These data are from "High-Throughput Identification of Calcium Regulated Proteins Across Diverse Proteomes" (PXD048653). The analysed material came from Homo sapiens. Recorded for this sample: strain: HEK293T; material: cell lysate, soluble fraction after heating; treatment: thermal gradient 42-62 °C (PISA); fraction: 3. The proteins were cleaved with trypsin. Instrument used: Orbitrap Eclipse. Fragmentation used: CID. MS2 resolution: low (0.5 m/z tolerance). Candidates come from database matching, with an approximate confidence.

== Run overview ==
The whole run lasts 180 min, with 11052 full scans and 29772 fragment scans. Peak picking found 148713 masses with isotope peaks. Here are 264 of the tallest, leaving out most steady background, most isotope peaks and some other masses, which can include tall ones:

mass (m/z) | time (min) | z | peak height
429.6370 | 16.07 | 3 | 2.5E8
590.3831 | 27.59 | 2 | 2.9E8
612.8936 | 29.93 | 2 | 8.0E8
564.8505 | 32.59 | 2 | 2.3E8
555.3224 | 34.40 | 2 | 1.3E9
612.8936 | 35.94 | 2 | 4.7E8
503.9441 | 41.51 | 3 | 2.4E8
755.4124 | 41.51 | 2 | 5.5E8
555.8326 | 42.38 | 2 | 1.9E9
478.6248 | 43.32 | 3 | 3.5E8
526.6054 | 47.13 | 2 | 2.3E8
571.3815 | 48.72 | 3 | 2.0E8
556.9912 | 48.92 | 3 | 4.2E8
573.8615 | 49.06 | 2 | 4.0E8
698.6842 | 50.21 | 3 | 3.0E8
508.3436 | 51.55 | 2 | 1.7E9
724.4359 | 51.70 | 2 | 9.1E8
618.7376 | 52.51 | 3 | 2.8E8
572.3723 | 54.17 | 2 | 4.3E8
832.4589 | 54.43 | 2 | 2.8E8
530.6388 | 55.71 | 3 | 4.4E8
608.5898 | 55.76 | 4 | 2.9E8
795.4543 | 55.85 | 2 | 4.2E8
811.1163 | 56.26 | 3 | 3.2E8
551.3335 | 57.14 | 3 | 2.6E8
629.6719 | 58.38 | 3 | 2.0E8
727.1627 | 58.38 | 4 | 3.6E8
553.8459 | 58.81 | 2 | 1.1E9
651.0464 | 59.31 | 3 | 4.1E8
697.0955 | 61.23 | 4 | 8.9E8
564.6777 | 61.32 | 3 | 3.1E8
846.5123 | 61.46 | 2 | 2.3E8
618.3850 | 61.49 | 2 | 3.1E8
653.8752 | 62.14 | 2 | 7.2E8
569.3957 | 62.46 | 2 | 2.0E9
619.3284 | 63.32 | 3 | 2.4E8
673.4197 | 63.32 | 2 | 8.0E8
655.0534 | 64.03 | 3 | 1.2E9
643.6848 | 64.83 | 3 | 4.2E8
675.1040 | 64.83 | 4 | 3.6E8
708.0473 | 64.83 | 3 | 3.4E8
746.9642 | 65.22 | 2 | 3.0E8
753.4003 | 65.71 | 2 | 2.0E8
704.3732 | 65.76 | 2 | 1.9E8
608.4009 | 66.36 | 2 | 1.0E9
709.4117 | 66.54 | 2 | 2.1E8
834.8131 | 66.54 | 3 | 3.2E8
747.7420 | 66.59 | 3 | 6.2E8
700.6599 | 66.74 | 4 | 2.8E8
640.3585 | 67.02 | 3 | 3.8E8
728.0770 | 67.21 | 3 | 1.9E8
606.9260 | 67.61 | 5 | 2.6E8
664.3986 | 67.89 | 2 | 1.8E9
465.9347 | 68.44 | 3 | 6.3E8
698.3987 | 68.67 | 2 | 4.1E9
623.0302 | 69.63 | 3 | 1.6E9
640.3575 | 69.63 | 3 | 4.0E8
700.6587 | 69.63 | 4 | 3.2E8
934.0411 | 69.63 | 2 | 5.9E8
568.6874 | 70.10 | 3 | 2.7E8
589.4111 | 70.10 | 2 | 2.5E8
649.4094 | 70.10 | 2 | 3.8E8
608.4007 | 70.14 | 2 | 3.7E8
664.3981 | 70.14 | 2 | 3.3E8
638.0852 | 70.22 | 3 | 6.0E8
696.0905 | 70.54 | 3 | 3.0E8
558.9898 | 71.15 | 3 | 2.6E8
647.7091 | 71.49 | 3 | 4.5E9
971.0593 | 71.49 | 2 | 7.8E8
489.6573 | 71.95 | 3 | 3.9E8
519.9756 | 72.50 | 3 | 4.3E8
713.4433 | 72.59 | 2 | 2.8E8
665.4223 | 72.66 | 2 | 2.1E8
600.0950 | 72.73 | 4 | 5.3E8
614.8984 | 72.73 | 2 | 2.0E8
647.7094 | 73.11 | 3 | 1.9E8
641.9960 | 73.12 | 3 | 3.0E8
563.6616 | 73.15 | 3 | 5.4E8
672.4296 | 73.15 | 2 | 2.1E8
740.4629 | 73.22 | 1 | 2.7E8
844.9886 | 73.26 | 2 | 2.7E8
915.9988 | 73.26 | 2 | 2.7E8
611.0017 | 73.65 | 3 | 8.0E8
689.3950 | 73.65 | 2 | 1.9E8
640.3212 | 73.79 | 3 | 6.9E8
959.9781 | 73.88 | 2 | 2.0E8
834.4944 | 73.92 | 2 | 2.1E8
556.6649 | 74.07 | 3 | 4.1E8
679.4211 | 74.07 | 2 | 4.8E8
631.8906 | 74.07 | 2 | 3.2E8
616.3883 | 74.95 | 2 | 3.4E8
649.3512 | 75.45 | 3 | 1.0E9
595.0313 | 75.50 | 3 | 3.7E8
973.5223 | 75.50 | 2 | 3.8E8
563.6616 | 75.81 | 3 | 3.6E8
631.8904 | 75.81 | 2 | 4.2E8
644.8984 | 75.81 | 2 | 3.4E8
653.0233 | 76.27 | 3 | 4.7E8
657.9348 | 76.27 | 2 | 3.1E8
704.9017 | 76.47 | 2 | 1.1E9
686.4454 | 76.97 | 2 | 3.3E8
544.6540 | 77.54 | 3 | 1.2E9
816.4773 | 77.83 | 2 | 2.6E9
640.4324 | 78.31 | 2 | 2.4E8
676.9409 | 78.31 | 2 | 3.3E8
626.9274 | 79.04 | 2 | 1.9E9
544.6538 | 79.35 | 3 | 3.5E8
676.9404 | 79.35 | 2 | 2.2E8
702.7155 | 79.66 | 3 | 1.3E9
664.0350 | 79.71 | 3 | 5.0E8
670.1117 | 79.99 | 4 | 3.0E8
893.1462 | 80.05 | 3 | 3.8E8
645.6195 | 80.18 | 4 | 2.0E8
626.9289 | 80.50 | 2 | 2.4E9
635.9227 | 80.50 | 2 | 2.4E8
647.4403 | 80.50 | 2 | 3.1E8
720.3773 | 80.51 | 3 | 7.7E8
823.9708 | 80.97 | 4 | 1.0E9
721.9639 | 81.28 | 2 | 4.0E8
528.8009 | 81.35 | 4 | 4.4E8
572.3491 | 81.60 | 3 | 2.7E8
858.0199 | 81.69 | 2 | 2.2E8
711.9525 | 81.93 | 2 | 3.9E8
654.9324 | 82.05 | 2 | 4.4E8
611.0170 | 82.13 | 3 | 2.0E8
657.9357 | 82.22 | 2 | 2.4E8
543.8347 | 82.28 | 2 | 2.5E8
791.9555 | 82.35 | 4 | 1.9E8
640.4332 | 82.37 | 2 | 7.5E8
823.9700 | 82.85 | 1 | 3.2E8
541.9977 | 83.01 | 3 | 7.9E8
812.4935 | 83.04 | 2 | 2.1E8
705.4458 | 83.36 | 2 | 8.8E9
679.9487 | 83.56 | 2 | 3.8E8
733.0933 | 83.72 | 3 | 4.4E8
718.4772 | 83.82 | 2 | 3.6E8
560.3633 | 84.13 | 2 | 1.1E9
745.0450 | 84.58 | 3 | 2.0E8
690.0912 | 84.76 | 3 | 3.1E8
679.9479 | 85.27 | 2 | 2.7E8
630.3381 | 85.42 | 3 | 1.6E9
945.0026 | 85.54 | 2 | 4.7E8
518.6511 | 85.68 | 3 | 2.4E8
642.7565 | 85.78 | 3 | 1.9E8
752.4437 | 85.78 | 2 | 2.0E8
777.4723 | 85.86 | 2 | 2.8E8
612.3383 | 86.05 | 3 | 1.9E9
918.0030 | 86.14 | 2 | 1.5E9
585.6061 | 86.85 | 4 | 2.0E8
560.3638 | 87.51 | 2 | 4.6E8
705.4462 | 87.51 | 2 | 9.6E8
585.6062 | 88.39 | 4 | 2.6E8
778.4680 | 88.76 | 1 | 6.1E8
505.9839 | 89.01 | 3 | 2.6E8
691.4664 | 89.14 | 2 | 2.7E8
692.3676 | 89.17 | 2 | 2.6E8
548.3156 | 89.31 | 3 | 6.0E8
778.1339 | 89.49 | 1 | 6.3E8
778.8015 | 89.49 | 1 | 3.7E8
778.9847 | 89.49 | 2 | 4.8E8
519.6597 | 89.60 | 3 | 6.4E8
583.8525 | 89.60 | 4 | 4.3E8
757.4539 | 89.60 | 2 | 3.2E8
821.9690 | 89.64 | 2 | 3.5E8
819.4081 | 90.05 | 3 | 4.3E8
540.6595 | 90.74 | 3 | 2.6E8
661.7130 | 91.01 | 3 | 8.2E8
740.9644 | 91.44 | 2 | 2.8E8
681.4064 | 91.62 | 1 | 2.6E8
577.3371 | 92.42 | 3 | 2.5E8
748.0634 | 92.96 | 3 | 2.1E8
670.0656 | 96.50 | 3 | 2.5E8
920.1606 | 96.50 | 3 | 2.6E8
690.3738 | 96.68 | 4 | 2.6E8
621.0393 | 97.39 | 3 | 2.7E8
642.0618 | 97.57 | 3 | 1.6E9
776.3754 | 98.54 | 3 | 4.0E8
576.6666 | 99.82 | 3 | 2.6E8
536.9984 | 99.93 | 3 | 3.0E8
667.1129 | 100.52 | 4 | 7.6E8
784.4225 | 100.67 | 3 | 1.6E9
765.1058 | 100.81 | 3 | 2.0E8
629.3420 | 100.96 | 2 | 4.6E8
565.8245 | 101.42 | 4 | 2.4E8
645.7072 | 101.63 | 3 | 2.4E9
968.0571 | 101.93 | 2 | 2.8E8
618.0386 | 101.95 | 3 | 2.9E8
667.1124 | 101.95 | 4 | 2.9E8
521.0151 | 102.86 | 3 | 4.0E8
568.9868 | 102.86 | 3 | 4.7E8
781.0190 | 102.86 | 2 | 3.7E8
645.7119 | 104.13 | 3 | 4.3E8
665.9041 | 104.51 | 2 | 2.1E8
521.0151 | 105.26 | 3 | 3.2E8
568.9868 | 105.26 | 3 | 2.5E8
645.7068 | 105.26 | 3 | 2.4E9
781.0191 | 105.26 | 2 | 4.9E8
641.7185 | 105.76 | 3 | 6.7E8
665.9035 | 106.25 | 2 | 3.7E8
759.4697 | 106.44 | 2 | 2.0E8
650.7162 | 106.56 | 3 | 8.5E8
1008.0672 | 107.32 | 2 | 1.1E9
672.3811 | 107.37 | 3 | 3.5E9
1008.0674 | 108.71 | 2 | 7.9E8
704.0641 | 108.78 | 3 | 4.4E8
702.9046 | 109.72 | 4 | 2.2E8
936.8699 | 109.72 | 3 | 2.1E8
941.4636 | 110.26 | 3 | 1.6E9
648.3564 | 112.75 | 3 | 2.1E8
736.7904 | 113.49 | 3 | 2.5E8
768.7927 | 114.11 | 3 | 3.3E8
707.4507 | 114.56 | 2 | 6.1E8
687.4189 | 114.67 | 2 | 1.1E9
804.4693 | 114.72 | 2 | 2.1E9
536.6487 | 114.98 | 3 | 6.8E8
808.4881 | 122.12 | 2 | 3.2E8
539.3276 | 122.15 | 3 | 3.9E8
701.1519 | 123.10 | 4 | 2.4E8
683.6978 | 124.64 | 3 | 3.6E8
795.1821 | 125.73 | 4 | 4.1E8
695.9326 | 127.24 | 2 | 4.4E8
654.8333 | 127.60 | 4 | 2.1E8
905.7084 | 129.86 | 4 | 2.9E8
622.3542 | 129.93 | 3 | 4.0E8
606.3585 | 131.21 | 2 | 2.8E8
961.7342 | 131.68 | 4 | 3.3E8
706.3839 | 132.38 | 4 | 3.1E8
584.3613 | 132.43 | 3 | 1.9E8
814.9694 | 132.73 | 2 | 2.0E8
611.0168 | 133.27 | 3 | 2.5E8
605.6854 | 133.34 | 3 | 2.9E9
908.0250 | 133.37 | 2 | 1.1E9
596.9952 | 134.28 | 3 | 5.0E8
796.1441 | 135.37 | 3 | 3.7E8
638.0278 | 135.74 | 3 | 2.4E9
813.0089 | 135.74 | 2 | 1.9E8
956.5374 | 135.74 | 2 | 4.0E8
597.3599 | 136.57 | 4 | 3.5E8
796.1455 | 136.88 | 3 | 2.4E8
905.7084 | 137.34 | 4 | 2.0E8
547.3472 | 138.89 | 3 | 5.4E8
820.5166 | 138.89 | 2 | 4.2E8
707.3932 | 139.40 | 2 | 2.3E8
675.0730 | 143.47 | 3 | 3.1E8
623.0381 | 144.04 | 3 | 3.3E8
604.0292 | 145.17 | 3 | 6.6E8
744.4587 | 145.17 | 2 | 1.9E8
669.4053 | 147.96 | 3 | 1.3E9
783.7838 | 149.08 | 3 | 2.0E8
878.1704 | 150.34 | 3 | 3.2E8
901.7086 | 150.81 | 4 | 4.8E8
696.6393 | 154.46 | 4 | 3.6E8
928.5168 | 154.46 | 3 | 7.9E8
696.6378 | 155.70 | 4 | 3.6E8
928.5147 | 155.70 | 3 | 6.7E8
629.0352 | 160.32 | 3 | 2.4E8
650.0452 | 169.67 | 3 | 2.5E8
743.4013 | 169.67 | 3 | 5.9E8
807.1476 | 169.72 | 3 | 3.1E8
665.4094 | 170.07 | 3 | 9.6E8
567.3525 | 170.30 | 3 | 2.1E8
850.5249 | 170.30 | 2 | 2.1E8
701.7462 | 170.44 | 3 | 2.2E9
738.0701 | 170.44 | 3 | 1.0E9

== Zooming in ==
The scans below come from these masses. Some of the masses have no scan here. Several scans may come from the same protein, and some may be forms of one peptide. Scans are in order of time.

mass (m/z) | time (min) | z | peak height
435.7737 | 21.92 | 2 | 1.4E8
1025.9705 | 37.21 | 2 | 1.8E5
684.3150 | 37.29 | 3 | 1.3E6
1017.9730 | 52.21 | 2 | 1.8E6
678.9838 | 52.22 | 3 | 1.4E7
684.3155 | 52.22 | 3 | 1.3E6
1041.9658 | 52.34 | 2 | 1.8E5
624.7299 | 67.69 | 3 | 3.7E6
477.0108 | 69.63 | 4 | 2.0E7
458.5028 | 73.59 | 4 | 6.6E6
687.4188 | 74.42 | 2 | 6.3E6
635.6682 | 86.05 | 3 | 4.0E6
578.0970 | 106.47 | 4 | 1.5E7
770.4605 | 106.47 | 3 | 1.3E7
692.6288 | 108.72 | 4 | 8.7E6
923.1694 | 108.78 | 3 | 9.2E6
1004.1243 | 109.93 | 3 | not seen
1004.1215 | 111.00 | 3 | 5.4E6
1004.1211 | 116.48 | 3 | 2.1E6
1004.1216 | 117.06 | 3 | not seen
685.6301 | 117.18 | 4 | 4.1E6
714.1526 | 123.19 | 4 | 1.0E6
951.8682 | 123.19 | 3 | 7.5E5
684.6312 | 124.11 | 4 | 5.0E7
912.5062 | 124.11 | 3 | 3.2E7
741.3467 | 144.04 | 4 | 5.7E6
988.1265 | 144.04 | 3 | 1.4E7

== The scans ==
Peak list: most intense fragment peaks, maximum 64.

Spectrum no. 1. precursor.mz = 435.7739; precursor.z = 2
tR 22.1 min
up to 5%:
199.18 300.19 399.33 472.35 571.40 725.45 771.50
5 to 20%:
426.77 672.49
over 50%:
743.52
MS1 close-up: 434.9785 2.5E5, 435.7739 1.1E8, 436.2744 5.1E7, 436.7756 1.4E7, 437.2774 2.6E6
Assignments: 300.19 = b3, 399.33 = b4, 426.77 = p-H2O^2, 472.35 = y4, 571.40 = y5
Putative IDs:
1) (+42.01)-ASVVLALR (70%)
Source protein: Large ribosomal subunit protein bL27m (MRPL27, Q9P0M9) (or a close relative), if the peptide is right

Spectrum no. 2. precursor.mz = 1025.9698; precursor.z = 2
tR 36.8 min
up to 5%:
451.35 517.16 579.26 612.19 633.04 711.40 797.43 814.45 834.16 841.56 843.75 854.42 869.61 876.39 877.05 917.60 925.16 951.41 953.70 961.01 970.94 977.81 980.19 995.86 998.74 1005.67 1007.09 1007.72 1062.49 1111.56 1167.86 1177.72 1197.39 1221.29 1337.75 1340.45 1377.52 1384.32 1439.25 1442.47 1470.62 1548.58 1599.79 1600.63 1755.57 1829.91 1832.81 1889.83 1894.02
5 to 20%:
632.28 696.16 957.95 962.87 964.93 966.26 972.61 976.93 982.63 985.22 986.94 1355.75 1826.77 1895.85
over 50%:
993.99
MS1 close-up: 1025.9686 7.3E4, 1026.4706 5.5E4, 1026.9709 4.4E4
Assignments: 451.35 = y1, 854.42 = y4, 982.63 = y5, 1111.56 = y6, 1197.39 = b7, 1337.75 = y8-H2O, 1355.75 = y8, 1470.62 = y9, 1599.79 = y10
Putative IDs:
1) (+304.21)-M(+15.99)EDEDEQGWC(+57.02)K(+304.21) (90%)
Source protein: Protein kinase C and casein kinase substrate in neurons protein 2 (PACSIN2, Q9UNF0)

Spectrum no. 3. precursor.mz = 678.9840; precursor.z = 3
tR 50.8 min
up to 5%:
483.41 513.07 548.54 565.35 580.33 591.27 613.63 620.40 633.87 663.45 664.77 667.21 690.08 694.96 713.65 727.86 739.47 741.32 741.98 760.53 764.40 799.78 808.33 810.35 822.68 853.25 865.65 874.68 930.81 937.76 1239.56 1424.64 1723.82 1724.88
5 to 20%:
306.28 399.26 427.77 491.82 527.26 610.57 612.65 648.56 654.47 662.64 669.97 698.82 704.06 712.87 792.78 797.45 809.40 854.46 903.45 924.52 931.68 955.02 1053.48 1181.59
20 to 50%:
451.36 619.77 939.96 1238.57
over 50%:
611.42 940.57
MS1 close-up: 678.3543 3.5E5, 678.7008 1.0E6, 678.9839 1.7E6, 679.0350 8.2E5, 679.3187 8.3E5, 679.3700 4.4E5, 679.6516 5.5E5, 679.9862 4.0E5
Relative to scan 2, this peptide measures about 15.99 Da lighter. Recurring here: that scan's y1 and y4. Shifted by that mass: that scan's b7 to 1181.59.
Assignments: 306.28 = y2^2, 399.26 = y3^2, 427.77 = y4^2, 451.36 = y1, 491.82 = y5^2, 527.26 = b6^2, 565.35 = b2, 591.27 = b7^2, 611.42 = y2, 619.77 = b8^2, 712.87 = b9^2, 792.78 = b10^2, 797.45 = y3, 809.40 = b4, 810.35 = b4 iso1, 854.46 = y4, 924.52 = b5, 1053.48 = b6, 1181.59 = b7, 1238.57 = b8, 1239.56 = b8 iso1, 1424.64 = b9
Putative IDs:
1) (+304.21)-MEDEDEQGWC(+57.02)K(+304.21) (99%)
Source protein: Protein kinase C and casein kinase substrate in neurons protein 2 (PACSIN2, Q9UNF0)

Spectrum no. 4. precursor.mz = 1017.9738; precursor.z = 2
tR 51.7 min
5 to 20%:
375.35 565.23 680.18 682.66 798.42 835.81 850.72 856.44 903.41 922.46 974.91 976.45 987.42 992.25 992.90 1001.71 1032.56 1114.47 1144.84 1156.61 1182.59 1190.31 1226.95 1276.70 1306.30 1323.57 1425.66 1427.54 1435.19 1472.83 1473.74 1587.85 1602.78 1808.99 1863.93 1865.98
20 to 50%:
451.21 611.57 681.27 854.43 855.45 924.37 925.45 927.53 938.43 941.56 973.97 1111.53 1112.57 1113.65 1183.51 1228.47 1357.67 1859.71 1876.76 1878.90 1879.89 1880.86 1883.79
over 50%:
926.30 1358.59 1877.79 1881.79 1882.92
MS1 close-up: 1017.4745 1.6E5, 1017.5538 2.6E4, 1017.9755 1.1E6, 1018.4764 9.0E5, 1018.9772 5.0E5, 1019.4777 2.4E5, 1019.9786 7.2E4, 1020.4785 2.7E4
Same neutral mass as scan 3, at another charge. Recurring here: that scan's b2, b5, y1 and y4.
Assignments: 451.21 = y1, 565.23 = b2, 680.18 = b3, 854.43 = y4, 924.37 = b5, 1111.53 = y6
Putative IDs:
1) (+304.21)-MEDEDEQGWC(+57.02)K(+304.21) (90%)
Source protein: Protein kinase C and casein kinase substrate in neurons protein 2 (PACSIN2, Q9UNF0)

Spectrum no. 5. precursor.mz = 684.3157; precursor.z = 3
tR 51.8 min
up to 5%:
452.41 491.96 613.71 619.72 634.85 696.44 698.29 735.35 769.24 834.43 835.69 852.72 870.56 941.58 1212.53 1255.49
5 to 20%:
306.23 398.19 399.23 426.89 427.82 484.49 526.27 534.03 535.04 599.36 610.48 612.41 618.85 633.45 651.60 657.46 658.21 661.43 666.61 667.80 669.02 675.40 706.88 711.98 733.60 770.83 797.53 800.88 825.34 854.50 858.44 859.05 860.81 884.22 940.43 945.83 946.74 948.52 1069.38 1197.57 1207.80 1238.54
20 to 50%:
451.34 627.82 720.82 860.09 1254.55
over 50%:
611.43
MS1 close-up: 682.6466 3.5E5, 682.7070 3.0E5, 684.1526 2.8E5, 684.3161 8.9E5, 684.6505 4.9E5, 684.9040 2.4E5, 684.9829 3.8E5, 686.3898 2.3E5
Same neutral mass as scan 2, at another charge, but 15 min later. Shared peaks include scan 2's b7, y1 and y4.
Assignments: 306.23 = y2^2, 399.23 = y3^2, 451.34 = y1, 491.96 = y5^2, 526.27 = b6-H2O^2, 599.36 = b7^2, 611.43 = y2, 612.41 = y2 iso1, 618.85 = b8-H2O^2, 627.82 = b8^2, 696.44 = b3, 711.98 = b9-H2O^2, 720.82 = b9^2, 797.53 = y3, 825.34 = b4, 854.50 = y4, 940.43 = b5, 941.58 = b5 iso1, 1069.38 = b6, 1197.57 = b7, 1254.55 = b8, 1255.49 = b8 iso1
Putative IDs:
1) (+304.21)-M(+15.99)EDEDEQGWC(+57.02)K(+304.21) (99%)
Source protein: Protein kinase C and casein kinase substrate in neurons protein 2 (PACSIN2, Q9UNF0)

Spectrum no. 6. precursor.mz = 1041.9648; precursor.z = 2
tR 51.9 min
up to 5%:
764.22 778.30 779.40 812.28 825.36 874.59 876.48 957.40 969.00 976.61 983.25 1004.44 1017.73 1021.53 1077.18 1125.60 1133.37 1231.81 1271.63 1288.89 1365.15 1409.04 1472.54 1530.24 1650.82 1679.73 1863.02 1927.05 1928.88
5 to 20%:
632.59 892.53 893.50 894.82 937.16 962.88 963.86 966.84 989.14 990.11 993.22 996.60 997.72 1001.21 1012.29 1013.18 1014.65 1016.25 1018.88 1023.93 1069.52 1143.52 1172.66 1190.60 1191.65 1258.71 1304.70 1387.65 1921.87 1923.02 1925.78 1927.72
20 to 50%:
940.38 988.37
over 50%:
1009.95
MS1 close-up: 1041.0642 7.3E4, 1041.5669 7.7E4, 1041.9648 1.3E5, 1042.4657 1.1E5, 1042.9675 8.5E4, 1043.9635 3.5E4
Assignments: 825.36 = b4, 940.38 = b5, 996.60 = y5-H2O, 997.72 = y5-H2O iso1, 1014.65 = y5, 1069.52 = b6, 1125.60 = y6-H2O, 1143.52 = y6, 1258.71 = y7, 1387.65 = y8, 1472.54 = b9
Putative IDs:
1) (+304.21)-M(+15.99)EDEDEQGW(+31.99)C(+57.02)K(+304.21) (40%)
Source protein: Protein kinase C and casein kinase substrate in neurons protein 2 (PACSIN2, Q9UNF0), if the peptide is right

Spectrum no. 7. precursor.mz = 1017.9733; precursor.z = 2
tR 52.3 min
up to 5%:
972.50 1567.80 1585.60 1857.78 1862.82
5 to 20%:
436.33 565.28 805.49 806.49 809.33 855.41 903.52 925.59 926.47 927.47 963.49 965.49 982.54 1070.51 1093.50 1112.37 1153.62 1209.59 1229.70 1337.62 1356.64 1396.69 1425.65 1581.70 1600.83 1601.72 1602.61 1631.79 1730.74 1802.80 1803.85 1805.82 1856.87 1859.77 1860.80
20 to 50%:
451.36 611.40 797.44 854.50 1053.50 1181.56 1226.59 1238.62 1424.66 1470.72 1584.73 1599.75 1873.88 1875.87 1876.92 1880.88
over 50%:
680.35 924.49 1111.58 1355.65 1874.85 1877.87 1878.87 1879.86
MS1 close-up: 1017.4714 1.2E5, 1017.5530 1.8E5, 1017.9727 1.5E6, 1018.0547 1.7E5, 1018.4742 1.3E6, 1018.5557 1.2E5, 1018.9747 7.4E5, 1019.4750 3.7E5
Same precursor as scan 4. Shared peaks include scan 4's b2, b3, b5, y1, y4 and y6.
Assignments: 436.33 = b1, 451.36 = y1, 565.28 = b2, 611.40 = y2, 680.35 = b3, 797.44 = y3, 809.33 = b4, 854.50 = y4, 855.41 = y4 iso1, 924.49 = b5, 925.59 = b5 iso1, 965.49 = y5-NH3, 982.54 = y5, 1053.50 = b6, 1093.50 = y6-H2O, 1111.58 = y6, 1153.62 = a7, 1181.56 = b7, 1209.59 = y7-NH3, 1226.59 = y7, 1238.62 = b8, 1337.62 = y8-H2O, 1355.65 = y8, 1356.64 = y8 iso1, 1396.69 = a9, 1424.66 = b9, 1425.65 = b9 iso1, 1470.72 = y9, 1581.70 = y10-H2O, 1584.73 = b10, 1585.60 = b10 iso1, 1599.75 = y10, 1600.83 = y10 iso1
Putative IDs:
1) (+304.21)-MEDEDEQGWC(+57.02)K(+304.21) (99%)
Source protein: Protein kinase C and casein kinase substrate in neurons protein 2 (PACSIN2, Q9UNF0)

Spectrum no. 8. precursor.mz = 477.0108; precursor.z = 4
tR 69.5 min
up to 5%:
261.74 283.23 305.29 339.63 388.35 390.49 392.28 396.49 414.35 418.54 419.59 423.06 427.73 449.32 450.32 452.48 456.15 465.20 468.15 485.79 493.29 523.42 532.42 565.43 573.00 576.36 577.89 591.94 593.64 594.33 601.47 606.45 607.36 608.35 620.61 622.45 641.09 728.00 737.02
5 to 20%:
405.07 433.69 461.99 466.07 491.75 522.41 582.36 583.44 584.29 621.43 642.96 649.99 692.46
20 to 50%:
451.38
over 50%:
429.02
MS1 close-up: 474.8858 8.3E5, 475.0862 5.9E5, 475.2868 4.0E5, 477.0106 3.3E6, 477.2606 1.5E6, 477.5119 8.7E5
Assignments: -
Putative IDs: none found

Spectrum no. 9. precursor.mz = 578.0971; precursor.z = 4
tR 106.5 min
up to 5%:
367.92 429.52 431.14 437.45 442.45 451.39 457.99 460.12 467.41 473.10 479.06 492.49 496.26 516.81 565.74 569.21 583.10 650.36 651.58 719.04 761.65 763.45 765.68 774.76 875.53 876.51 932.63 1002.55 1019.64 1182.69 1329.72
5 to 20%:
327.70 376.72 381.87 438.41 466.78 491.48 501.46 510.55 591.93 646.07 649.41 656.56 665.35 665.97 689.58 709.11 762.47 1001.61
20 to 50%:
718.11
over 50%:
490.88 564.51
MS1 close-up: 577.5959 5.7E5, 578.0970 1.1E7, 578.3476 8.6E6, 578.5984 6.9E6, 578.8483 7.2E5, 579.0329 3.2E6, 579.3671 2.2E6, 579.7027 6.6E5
Assignments: 381.87 = b4^2, 438.41 = b5^2, 442.45 = y2^2, 451.39 = y1, 466.78 = b6^2, 479.06 = y7^3, 490.88 = y3^2, 501.46 = b7-H2O^2, 510.55 = b7^2, 516.81 = y8^3, 564.51 = y4^2, 583.10 = b8-H2O^2, 591.93 = b8^2, 646.07 = y5^2, 649.41 = b3, 650.36 = b3 iso1, 656.56 = b9-H2O^2, 665.35 = b9^2, 689.58 = y6^2, 709.11 = y7-H2O^2, 718.11 = y7^2, 762.47 = b4, 763.45 = b4 iso1, 765.68 = y8-H2O^2, 774.76 = y8^2, 875.53 = b5, 876.51 = b5 iso1, 932.63 = b6, 1001.61 = b7-H2O, 1019.64 = b7, 1182.69 = b8, 1329.72 = b9
Putative IDs:
1) (+304.21)-TENLLGSYFPK(+304.21)K(+304.21) (99%)
Source protein: Proteasome activator complex subunit 1 (PSME1, Q06323)

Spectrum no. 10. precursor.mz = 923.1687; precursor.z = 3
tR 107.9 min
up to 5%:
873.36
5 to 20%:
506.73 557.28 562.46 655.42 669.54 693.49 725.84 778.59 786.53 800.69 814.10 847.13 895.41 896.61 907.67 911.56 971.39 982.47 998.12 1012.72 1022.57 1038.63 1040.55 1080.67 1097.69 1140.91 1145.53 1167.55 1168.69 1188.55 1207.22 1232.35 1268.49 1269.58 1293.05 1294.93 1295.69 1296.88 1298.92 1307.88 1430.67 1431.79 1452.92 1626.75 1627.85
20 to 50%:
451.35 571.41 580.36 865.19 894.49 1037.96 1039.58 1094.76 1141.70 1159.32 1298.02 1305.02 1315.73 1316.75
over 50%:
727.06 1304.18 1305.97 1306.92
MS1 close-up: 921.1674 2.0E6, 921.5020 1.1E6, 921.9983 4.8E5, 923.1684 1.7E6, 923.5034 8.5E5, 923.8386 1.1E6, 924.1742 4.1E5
Assignments: 451.35 = y1, 506.73 = b4^2, 571.41 = b5^2, 580.36 = y2 or b3, 669.54 = b7^2, 693.49 = y3, 727.06 = b8^2, 800.69 = b9^2, 814.10 = y10^2, 865.19 = b10^2, 894.49 = y4-NH3, 895.41 = y4-NH3 iso1, 911.56 = y4, 1012.72 = b4, 1022.57 = y5-NH3, 1037.96 = b12^2, 1039.58 = y5, 1040.55 = y5 iso1, 1094.76 = y12^2 or b13^2, 1141.70 = b5, 1159.32 = b14^2, 1168.69 = y6, 1188.55 = y14^2, 1315.73 = y7, 1316.75 = y7 iso1, 1430.67 = y8, 1431.79 = y8 iso1, 1452.92 = b8, 1626.75 = y10, 1627.85 = y10 iso1
Putative IDs:
1) (+304.21)-STSK(+304.21)EPVDFEQW(+31.99)IEK(+304.21) (90%)
Source protein: Intraflagellar transport protein 25 homolog (IFT25, Q9Y547)

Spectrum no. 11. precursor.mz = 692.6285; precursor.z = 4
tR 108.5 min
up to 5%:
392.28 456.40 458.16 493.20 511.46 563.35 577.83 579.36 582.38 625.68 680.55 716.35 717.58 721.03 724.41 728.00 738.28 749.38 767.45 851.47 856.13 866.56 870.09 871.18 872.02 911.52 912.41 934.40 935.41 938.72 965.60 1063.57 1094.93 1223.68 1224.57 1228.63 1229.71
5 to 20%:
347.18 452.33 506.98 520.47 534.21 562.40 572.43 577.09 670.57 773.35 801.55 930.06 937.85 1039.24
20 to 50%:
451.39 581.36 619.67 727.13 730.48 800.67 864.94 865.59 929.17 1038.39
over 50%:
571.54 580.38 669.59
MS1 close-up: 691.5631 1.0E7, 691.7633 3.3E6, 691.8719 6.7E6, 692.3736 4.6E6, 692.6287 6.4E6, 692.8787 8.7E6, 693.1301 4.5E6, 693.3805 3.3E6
Same neutral mass as scan 10, at another charge. The peaks in common include scan 10's b5^2, b7^2, b8^2, b9^2, b10^2, b12^2, y1 and y4.
Assignments: 392.28 = b1, 451.39 = y1, 452.33 = y1 iso1, 493.20 = b2, 506.98 = b4^2, 520.47 = y5^2, 562.40 = y2-H2O or b3-H2O, 571.54 = b5^2, 580.38 = y2 or b3, 669.59 = b7^2, 727.13 = b8^2, 730.48 = y12^3, 800.67 = b9^2, 864.94 = b10^2, 911.52 = y4, 912.41 = y4 iso1, 929.17 = b11^2, 1038.39 = b12^2
Putative IDs:
1) (+304.21)-STSK(+304.21)EPVDFEQW(+31.99)IEK(+304.21) (90%)
Source protein: Intraflagellar transport protein 25 homolog (IFT25, Q9Y547)

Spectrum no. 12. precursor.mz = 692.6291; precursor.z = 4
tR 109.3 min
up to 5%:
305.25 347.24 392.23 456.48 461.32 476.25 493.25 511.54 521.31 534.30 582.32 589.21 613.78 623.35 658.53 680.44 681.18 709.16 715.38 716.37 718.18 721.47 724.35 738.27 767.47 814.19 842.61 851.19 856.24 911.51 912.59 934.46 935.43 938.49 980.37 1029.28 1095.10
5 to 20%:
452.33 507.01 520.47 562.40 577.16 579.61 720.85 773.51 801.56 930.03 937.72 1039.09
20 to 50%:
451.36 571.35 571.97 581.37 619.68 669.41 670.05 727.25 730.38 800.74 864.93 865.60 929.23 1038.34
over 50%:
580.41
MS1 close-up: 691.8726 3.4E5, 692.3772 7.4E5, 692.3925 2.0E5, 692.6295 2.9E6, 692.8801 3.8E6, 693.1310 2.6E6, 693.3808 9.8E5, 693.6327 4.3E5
The same precursor as scan 11. Recurring here: that scan's b8^2, b9^2, b10^2, b11^2, b12^2, y1, y4 and y12^3.
Assignments: 392.23 = b1, 451.36 = y1, 452.33 = y1 iso1, 493.25 = b2, 507.01 = b4^2, 562.40 = b3-H2O or y2-H2O, 571.35 = b5^2, 580.41 = y2, 581.37 = y2 iso1, 658.53 = y7^2, 669.41 = b7^2, 727.25 = b8^2, 730.38 = y12^3, 800.74 = b9^2, 814.19 = y10^2, 864.93 = b10^2, 911.51 = y4, 929.23 = b11^2, 1038.34 = b12^2
Putative IDs:
1) (+304.21)-STSK(+304.21)EPVDFEQW(+31.99)IEK(+304.21) (90%)
Source protein: Intraflagellar transport protein 25 homolog (IFT25, Q9Y547)

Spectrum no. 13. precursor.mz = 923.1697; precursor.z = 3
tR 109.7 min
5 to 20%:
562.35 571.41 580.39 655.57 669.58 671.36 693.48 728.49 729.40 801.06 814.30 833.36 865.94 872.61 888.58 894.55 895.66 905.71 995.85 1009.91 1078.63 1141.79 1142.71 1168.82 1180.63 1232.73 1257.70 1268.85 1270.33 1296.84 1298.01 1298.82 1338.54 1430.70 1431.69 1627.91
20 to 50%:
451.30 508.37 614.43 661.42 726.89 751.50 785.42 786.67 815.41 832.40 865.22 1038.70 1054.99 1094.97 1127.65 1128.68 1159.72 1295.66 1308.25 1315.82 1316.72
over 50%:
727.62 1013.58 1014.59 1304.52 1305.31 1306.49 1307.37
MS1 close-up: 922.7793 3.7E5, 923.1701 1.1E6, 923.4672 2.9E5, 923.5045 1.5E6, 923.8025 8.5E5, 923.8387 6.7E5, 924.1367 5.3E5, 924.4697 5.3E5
Same neutral mass as scan 12, at another charge and at about the same time. Recurring here: that scan's b5^2, b7^2, b8^2, b10^2, y1 and y10^2.
Assignments: 451.30 = y1, 562.35 = b3-H2O or y2-H2O, 571.41 = b5^2, 580.39 = y2 or b3, 669.58 = b7^2, 693.48 = y3, 726.89 = b8^2, 814.30 = y10^2, 865.22 = b10^2, 894.55 = y4-NH3, 1094.97 = y12^2 or b13^2, 1141.79 = b5, 1142.71 = b5 iso1, 1168.82 = y6, 1315.82 = y7, 1430.70 = y8, 1431.69 = y8 iso1
Putative IDs:
1) (+304.21)-STSK(+304.21)EPVDFEQW(+31.99)IEK(+304.21) (90%)
Source protein: Intraflagellar transport protein 25 homolog (IFT25, Q9Y547)

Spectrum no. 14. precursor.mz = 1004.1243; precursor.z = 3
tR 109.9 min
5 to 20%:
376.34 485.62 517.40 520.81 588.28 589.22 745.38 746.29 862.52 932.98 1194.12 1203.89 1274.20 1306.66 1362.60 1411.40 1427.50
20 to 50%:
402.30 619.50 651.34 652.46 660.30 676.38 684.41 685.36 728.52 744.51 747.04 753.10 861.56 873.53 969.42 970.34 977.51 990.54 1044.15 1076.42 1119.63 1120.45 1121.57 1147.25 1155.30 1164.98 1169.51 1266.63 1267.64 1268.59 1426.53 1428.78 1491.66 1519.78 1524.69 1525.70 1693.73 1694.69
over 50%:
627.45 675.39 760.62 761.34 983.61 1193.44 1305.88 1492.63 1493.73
Assignments: 376.34 = b1, 402.30 = y3, 485.62 = b7^2, 517.40 = y4, 520.81 = b8^2, 588.28 = y5, 627.45 = b3, 651.34 = b10^2, 675.39 = y6, 676.38 = y6 iso1, 684.41 = b4, 760.62 = b11^2, 861.56 = y7, 862.52 = y7 iso1, 969.42 = b7, 990.54 = y8, 1119.63 = y9, 1120.45 = y9 iso1, 1169.51 = b9-H2O, 1266.63 = y10, 1491.66 = y12, 1519.78 = b11
Putative IDs:
1) (+304.21)-ANHGPGMAM(+15.99)NW(+31.99)PQFEEWSADLNR (85%)
Source protein: Protein kinase C and casein kinase substrate in neurons protein 2 (PACSIN2, Q9UNF0)

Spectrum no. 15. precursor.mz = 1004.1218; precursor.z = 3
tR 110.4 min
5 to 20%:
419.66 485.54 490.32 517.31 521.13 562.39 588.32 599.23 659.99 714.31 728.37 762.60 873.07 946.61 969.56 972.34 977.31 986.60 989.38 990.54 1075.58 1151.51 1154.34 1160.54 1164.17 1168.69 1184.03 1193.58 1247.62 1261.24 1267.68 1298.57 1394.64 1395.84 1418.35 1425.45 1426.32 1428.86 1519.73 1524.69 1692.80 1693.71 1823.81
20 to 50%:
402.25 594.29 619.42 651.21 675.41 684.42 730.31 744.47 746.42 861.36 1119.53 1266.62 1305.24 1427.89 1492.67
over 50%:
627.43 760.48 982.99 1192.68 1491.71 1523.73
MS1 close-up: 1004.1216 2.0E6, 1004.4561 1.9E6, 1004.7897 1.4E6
The same precursor as scan 14 and at about the same time. Shared peaks include scan 14's y4, y5, y6, y7, y8, y9, y10 and y12.
Assignments: 402.25 = y3, 485.54 = b7^2, 490.32 = b2, 517.31 = y4, 521.13 = b8^2, 588.32 = y5, 594.29 = b9^2, 627.43 = b3, 651.21 = b10^2, 675.41 = y6, 684.42 = b4, 746.42 = y12^2, 760.48 = b11^2, 861.36 = y7, 873.07 = b13^2, 946.61 = b14^2, 969.56 = b7, 990.54 = y8, 1075.58 = b16^2, 1119.53 = y9, 1164.17 = y19^2, 1168.69 = b17^2, 1192.68 = y20^2, 1247.62 = b19^2, 1261.24 = y21^2, 1266.62 = y10, 1267.68 = y10 iso1, 1305.24 = b20^2, 1394.64 = y11, 1491.71 = y12, 1492.67 = y12 iso1, 1519.73 = b11, 1692.80 = y13-NH3, 1693.71 = y13-NH3 iso1, 1823.81 = y14
Putative IDs:
1) (+304.21)-ANHGPGMAM(+15.99)NW(+31.99)PQFEEWSADLNR (85%)
Source protein: Protein kinase C and casein kinase substrate in neurons protein 2 (PACSIN2, Q9UNF0)

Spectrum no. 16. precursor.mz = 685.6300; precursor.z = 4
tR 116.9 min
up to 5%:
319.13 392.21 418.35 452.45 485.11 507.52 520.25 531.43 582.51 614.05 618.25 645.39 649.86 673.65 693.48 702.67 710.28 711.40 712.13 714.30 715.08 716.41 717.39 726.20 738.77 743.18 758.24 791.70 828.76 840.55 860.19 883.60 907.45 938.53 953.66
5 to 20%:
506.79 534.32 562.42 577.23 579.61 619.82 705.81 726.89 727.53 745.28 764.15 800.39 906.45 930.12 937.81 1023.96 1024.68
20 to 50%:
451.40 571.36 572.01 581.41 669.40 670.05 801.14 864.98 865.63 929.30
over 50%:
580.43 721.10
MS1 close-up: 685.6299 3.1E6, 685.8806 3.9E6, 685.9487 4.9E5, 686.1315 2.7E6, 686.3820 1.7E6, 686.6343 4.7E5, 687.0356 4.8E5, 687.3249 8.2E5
Compared with scan 10, this peptide measures about 27.99 Da lighter. The peaks in common include scan 10's b5^2, b7^2, b8^2, y1 and y3. Moved by the same mass: that scan's y4 to 883.60.
Assignments: 392.21 = b1, 451.40 = y1, 452.45 = y1 iso1, 506.79 = b4^2 or y5^2, 571.36 = b5^2, 580.43 = y2 or b3, 619.82 = b6^2, 669.40 = b7^2, 693.48 = y3, 721.10 = y12^3, 726.89 = b8^2, 800.39 = b9^2 or y10^2, 883.60 = y4, 929.30 = b11^2
Putative IDs:
1) (+304.21)-STSK(+304.21)EPVDFEQW(+3.99)IEK(+304.21) (90%)
Source protein: Intraflagellar transport protein 25 homolog (IFT25, Q9Y547)

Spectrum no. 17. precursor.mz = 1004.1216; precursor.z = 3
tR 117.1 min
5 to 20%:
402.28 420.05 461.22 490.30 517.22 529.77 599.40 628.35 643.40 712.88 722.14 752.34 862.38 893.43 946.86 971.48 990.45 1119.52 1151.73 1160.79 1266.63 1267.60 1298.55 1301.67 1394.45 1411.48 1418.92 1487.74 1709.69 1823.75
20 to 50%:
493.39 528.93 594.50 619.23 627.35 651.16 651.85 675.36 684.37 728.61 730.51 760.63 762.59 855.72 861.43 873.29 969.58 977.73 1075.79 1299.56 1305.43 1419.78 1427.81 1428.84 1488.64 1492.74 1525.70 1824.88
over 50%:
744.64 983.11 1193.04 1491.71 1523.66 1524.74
Assignments: -
Putative IDs: no confident match

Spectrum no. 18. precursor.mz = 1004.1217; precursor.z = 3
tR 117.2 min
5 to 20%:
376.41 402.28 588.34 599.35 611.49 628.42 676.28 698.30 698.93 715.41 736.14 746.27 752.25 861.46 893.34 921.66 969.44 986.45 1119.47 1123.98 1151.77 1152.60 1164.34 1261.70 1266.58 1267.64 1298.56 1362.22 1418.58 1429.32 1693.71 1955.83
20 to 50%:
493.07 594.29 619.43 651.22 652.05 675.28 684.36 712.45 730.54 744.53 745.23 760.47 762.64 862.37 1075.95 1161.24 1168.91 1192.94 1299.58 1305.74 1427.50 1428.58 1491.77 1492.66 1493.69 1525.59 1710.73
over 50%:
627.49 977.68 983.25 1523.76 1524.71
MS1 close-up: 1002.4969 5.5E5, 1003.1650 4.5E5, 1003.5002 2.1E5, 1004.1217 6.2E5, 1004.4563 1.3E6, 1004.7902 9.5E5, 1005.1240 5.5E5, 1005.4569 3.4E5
Assignments: 376.41 = b1, 402.28 = y3, 588.34 = y5, 594.29 = b9^2, 599.35 = a3, 627.49 = b3, 628.42 = b3 iso1, 651.22 = b10^2, 675.28 = y6, 676.28 = y6 iso1, 684.36 = b4, 698.30 = y11^2, 760.47 = b11^2, 861.46 = y7, 977.68 = y15^2, 1075.95 = b16^2, 1119.47 = y9, 1164.34 = y19^2, 1168.91 = b17^2, 1192.94 = y20^2, 1266.58 = y10, 1267.64 = y10 iso1, 1418.58 = b22^2, 1491.77 = y12, 1492.66 = y12 iso1
Putative IDs:
1) (+304.21)-ANHGPGM(+15.99)AMNW(+31.99)PQFEEWSADLNR (40%)
2) (+304.21)-ANHGPGMAM(+15.99)NW(+31.99)PQFEEWSADLNR (30%)
3) (+304.21)-ANHGP(+15.99)GMAMNW(+31.99)PQFEEWSADLNR (15%)
Localization is not certain.
Source protein: Protein kinase C and casein kinase substrate in neurons protein 2 (PACSIN2, Q9UNF0)

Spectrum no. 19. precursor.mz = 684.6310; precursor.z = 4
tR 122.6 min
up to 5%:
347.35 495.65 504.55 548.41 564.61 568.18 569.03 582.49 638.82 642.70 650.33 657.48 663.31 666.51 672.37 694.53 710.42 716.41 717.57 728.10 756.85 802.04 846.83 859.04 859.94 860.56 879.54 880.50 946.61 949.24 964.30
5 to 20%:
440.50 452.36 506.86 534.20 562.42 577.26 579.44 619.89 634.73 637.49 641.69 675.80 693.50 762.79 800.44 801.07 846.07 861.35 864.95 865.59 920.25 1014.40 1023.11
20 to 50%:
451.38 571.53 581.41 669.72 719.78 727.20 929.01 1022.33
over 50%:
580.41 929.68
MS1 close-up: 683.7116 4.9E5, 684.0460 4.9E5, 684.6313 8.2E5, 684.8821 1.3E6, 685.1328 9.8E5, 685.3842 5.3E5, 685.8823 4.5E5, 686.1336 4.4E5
Relative to scan 16, this peptide measures about 4.00 Da lighter. The peaks in common include scan 16's b5^2, b6^2, b7^2, b8^2, b11^2, y1 and y3. Shifted by that mass, divided by the ion's charge: scan 16's y4 to 879.54, y12^3 to 719.78.
Assignments: 451.38 = y1, 452.36 = y1 iso1, 571.53 = b5^2, 580.41 = y2 or b3, 619.89 = b6^2, 669.72 = b7^2, 693.50 = y3, 694.53 = y3 iso1, 719.78 = y12^3, 727.20 = b8^2, 864.95 = b10^2, 879.54 = y4, 929.01 = b11^2, 1022.33 = b12^2
Putative IDs:
1) (+304.21)-STSK(+304.21)EPVDFEQWIEK(+304.21) (99%)
Source protein: Intraflagellar transport protein 25 homolog (IFT25, Q9Y547)

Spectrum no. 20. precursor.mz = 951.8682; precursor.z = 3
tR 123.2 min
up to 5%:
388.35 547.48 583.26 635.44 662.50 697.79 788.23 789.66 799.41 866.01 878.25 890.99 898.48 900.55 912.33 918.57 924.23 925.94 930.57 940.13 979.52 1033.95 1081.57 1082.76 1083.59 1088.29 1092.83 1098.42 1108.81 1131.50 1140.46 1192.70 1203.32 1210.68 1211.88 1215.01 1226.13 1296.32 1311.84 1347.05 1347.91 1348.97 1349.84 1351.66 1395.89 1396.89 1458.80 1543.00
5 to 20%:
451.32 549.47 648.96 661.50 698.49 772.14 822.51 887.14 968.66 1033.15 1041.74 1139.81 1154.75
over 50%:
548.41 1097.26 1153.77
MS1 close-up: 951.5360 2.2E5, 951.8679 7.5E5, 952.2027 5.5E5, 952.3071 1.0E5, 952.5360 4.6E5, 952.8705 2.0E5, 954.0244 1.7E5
Assignments: 451.32 = y1, 548.41 = y2, 549.47 = y2 iso1, 648.96 = b6^2, 661.50 = y3, 662.50 = y3 iso1, 698.49 = b7^2, 772.14 = b8^2, 789.66 = y4, 878.25 = b10-H2O^2, 887.14 = b10^2, 918.57 = y5, 968.66 = b11^2, 1033.15 = b12^2, 1081.57 = y6, 1097.26 = b13^2, 1153.77 = b14^2, 1210.68 = y7, 1211.88 = y7 iso1, 1311.84 = y8, 1395.89 = b7, 1396.89 = b7 iso1, 1458.80 = y9
Putative IDs:
1) (+304.21)-K(+304.21)LEEGMVFTEYEQIPK(+304.21) (99%)
Source protein: Tyrosine-protein phosphatase non-receptor type 14 (PTPN14, Q15678)

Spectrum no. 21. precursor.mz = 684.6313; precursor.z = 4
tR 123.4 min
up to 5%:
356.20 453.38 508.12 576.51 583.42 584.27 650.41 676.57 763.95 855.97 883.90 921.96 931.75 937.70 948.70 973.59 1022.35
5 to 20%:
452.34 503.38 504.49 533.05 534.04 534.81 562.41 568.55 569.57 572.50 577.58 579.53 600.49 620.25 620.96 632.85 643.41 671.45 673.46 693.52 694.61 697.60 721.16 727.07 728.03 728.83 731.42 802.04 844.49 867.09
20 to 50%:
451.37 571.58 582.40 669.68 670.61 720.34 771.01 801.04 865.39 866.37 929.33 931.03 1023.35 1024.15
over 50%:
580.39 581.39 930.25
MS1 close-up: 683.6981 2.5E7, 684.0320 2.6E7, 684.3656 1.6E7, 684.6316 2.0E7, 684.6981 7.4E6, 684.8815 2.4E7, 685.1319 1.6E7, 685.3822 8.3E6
The same precursor as scan 19. The peaks in common include that scan's b5^2, b6^2, b7^2, b8^2, b10^2, b11^2, y1 and y3.
Assignments: 451.37 = y1, 562.41 = y2-H2O or b3-H2O, 571.58 = b5^2, 580.39 = y2 or b3, 620.25 = b6^2, 669.68 = b7^2, 693.52 = y3, 727.07 = b8^2, 865.39 = b10^2, 929.33 = b11^2
Putative IDs:
1) (+304.21)-STSK(+304.21)EPVDFEQWIEK(+304.21) (99%)
Source protein: Intraflagellar transport protein 25 homolog (IFT25, Q9Y547)

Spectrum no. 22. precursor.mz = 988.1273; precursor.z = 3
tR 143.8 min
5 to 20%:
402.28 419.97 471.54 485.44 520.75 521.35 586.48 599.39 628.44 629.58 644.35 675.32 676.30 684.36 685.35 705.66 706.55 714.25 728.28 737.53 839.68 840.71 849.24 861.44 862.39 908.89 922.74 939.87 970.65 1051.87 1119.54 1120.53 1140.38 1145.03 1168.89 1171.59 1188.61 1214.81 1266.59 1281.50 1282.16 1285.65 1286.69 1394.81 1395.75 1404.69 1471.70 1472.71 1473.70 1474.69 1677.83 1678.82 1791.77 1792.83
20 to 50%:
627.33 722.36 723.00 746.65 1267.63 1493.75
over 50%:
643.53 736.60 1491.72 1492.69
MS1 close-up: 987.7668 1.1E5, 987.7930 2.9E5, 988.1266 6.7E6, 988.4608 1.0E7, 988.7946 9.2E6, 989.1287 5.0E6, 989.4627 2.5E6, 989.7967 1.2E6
Against scan 15, this peptide measures about 47.98 Da lighter. Shared peaks include that scan's b8^2, y3, y6, y7, y9, y10, y12 and y12^2. Shifted by that mass, divided by the ion's charge: that scan's b11 to 1471.70, b11^2 to 736.60, b13^2 to 849.24, b14^2 to 922.74, b16^2 to 1051.87.
Assignments: 402.28 = y3, 419.97 = b6^2, 485.44 = b7^2, 520.75 = b8^2, 586.48 = b9^2, 599.39 = a3, 627.33 = b3, 628.44 = b3 iso1, 643.53 = b10^2, 675.32 = y6, 676.30 = y6 iso1, 684.36 = b4, 685.35 = b4 iso1, 736.60 = b11^2, 746.65 = y12^2, 839.68 = y13^2, 849.24 = b13^2, 861.44 = y7, 862.39 = y7 iso1, 922.74 = b14^2, 1051.87 = b16^2, 1119.54 = y9, 1120.53 = y9 iso1, 1140.38 = y19^2, 1168.89 = y20^2, 1171.59 = b9, 1266.59 = y10, 1267.63 = b10-H2O, 1281.50 = b20^2, 1285.65 = b10, 1286.69 = b10 iso1, 1394.81 = b22^2, 1471.70 = b11, 1472.71 = b11 iso1, 1491.72 = y12, 1677.83 = y13, 1678.82 = b13-H2O, 1791.77 = y14
Putative IDs:
1) (+304.21)-ANHGPGMAMNWPQFEEWSADLNR (99%)
Source protein: Protein kinase C and casein kinase substrate in neurons protein 2 (PACSIN2, Q9UNF0)

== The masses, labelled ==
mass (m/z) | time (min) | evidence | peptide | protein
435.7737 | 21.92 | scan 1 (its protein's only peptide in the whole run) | (+42.01)-ASVVLALR (uncertain) | MRPL27 (or a close relative), if the peptide is right (rests on one peptide)
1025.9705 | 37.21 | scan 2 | (+304.21)-M(+15.99)EDEDEQGWC(+57.02)K(+304.21) | PACSIN2
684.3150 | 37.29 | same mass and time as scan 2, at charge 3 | (+304.21)-M(+15.99)EDEDEQGWC(+57.02)K(+304.21) | PACSIN2
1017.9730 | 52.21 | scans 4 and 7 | (+304.21)-MEDEDEQGWC(+57.02)K(+304.21) | PACSIN2
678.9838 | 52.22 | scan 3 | (+304.21)-MEDEDEQGWC(+57.02)K(+304.21) | PACSIN2
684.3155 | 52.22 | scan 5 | (+304.21)-M(+15.99)EDEDEQGWC(+57.02)K(+304.21) | PACSIN2
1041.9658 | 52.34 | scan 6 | (+304.21)-M(+15.99)EDEDEQGW(+31.99)C(+57.02)K(+304.21) (only a guess) | PACSIN2, if the peptide is right
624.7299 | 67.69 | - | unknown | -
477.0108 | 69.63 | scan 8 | unknown | -
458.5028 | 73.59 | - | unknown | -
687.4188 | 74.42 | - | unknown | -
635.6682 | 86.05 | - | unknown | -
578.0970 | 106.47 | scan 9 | (+304.21)-TENLLGSYFPK(+304.21)K(+304.21) | PSME1
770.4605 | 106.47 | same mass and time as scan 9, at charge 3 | (+304.21)-TENLLGSYFPK(+304.21)K(+304.21) | PSME1
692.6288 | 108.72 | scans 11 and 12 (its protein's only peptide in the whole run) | (+304.21)-STSK(+304.21)EPVDFEQW(+31.99)IEK(+304.21) | IFT25 (rests on one peptide)
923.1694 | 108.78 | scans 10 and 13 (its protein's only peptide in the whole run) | (+304.21)-STSK(+304.21)EPVDFEQW(+31.99)IEK(+304.21) | IFT25 (rests on one peptide)
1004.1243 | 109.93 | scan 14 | (+304.21)-ANHGPGMAM(+15.99)NW(+31.99)PQFEEWSADLNR | PACSIN2
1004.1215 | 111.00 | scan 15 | (+304.21)-ANHGPGMAM(+15.99)NW(+31.99)PQFEEWSADLNR | PACSIN2
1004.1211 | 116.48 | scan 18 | (+304.21)-ANHGPGM(+15.99)AMNW(+31.99)PQFEEWSADLNR (site uncertain) | PACSIN2
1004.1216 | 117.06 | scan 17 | unknown | -
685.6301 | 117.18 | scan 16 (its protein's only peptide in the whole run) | (+304.21)-STSK(+304.21)EPVDFEQW(+3.99)IEK(+304.21) | IFT25 (rests on one peptide)
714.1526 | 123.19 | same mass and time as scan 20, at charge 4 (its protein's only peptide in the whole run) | (+304.21)-K(+304.21)LEEGMVFTEYEQIPK(+304.21) | PTPN14 (rests on one peptide)
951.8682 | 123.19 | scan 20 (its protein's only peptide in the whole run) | (+304.21)-K(+304.21)LEEGMVFTEYEQIPK(+304.21) | PTPN14 (rests on one peptide)
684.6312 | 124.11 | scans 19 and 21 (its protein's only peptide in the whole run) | (+304.21)-STSK(+304.21)EPVDFEQWIEK(+304.21) | IFT25 (rests on one peptide)
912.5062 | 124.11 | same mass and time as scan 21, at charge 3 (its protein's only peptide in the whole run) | (+304.21)-STSK(+304.21)EPVDFEQWIEK(+304.21) | IFT25 (rests on one peptide)
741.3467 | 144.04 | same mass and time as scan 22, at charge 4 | (+304.21)-ANHGPGMAMNWPQFEEWSADLNR | PACSIN2
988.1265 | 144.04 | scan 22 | (+304.21)-ANHGPGMAMNWPQFEEWSADLNR | PACSIN2

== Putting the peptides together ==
- Scans 2, 3, 4, 5, 7, 14, 15, 18 and 22: 2 peptides of Protein kinase C and casein kinase substrate in neurons protein 2 (PACSIN2, Q9UNF0). These scans cover residues 288-310 and 456-466 of its 486 residues. Scan 6 may belong here too.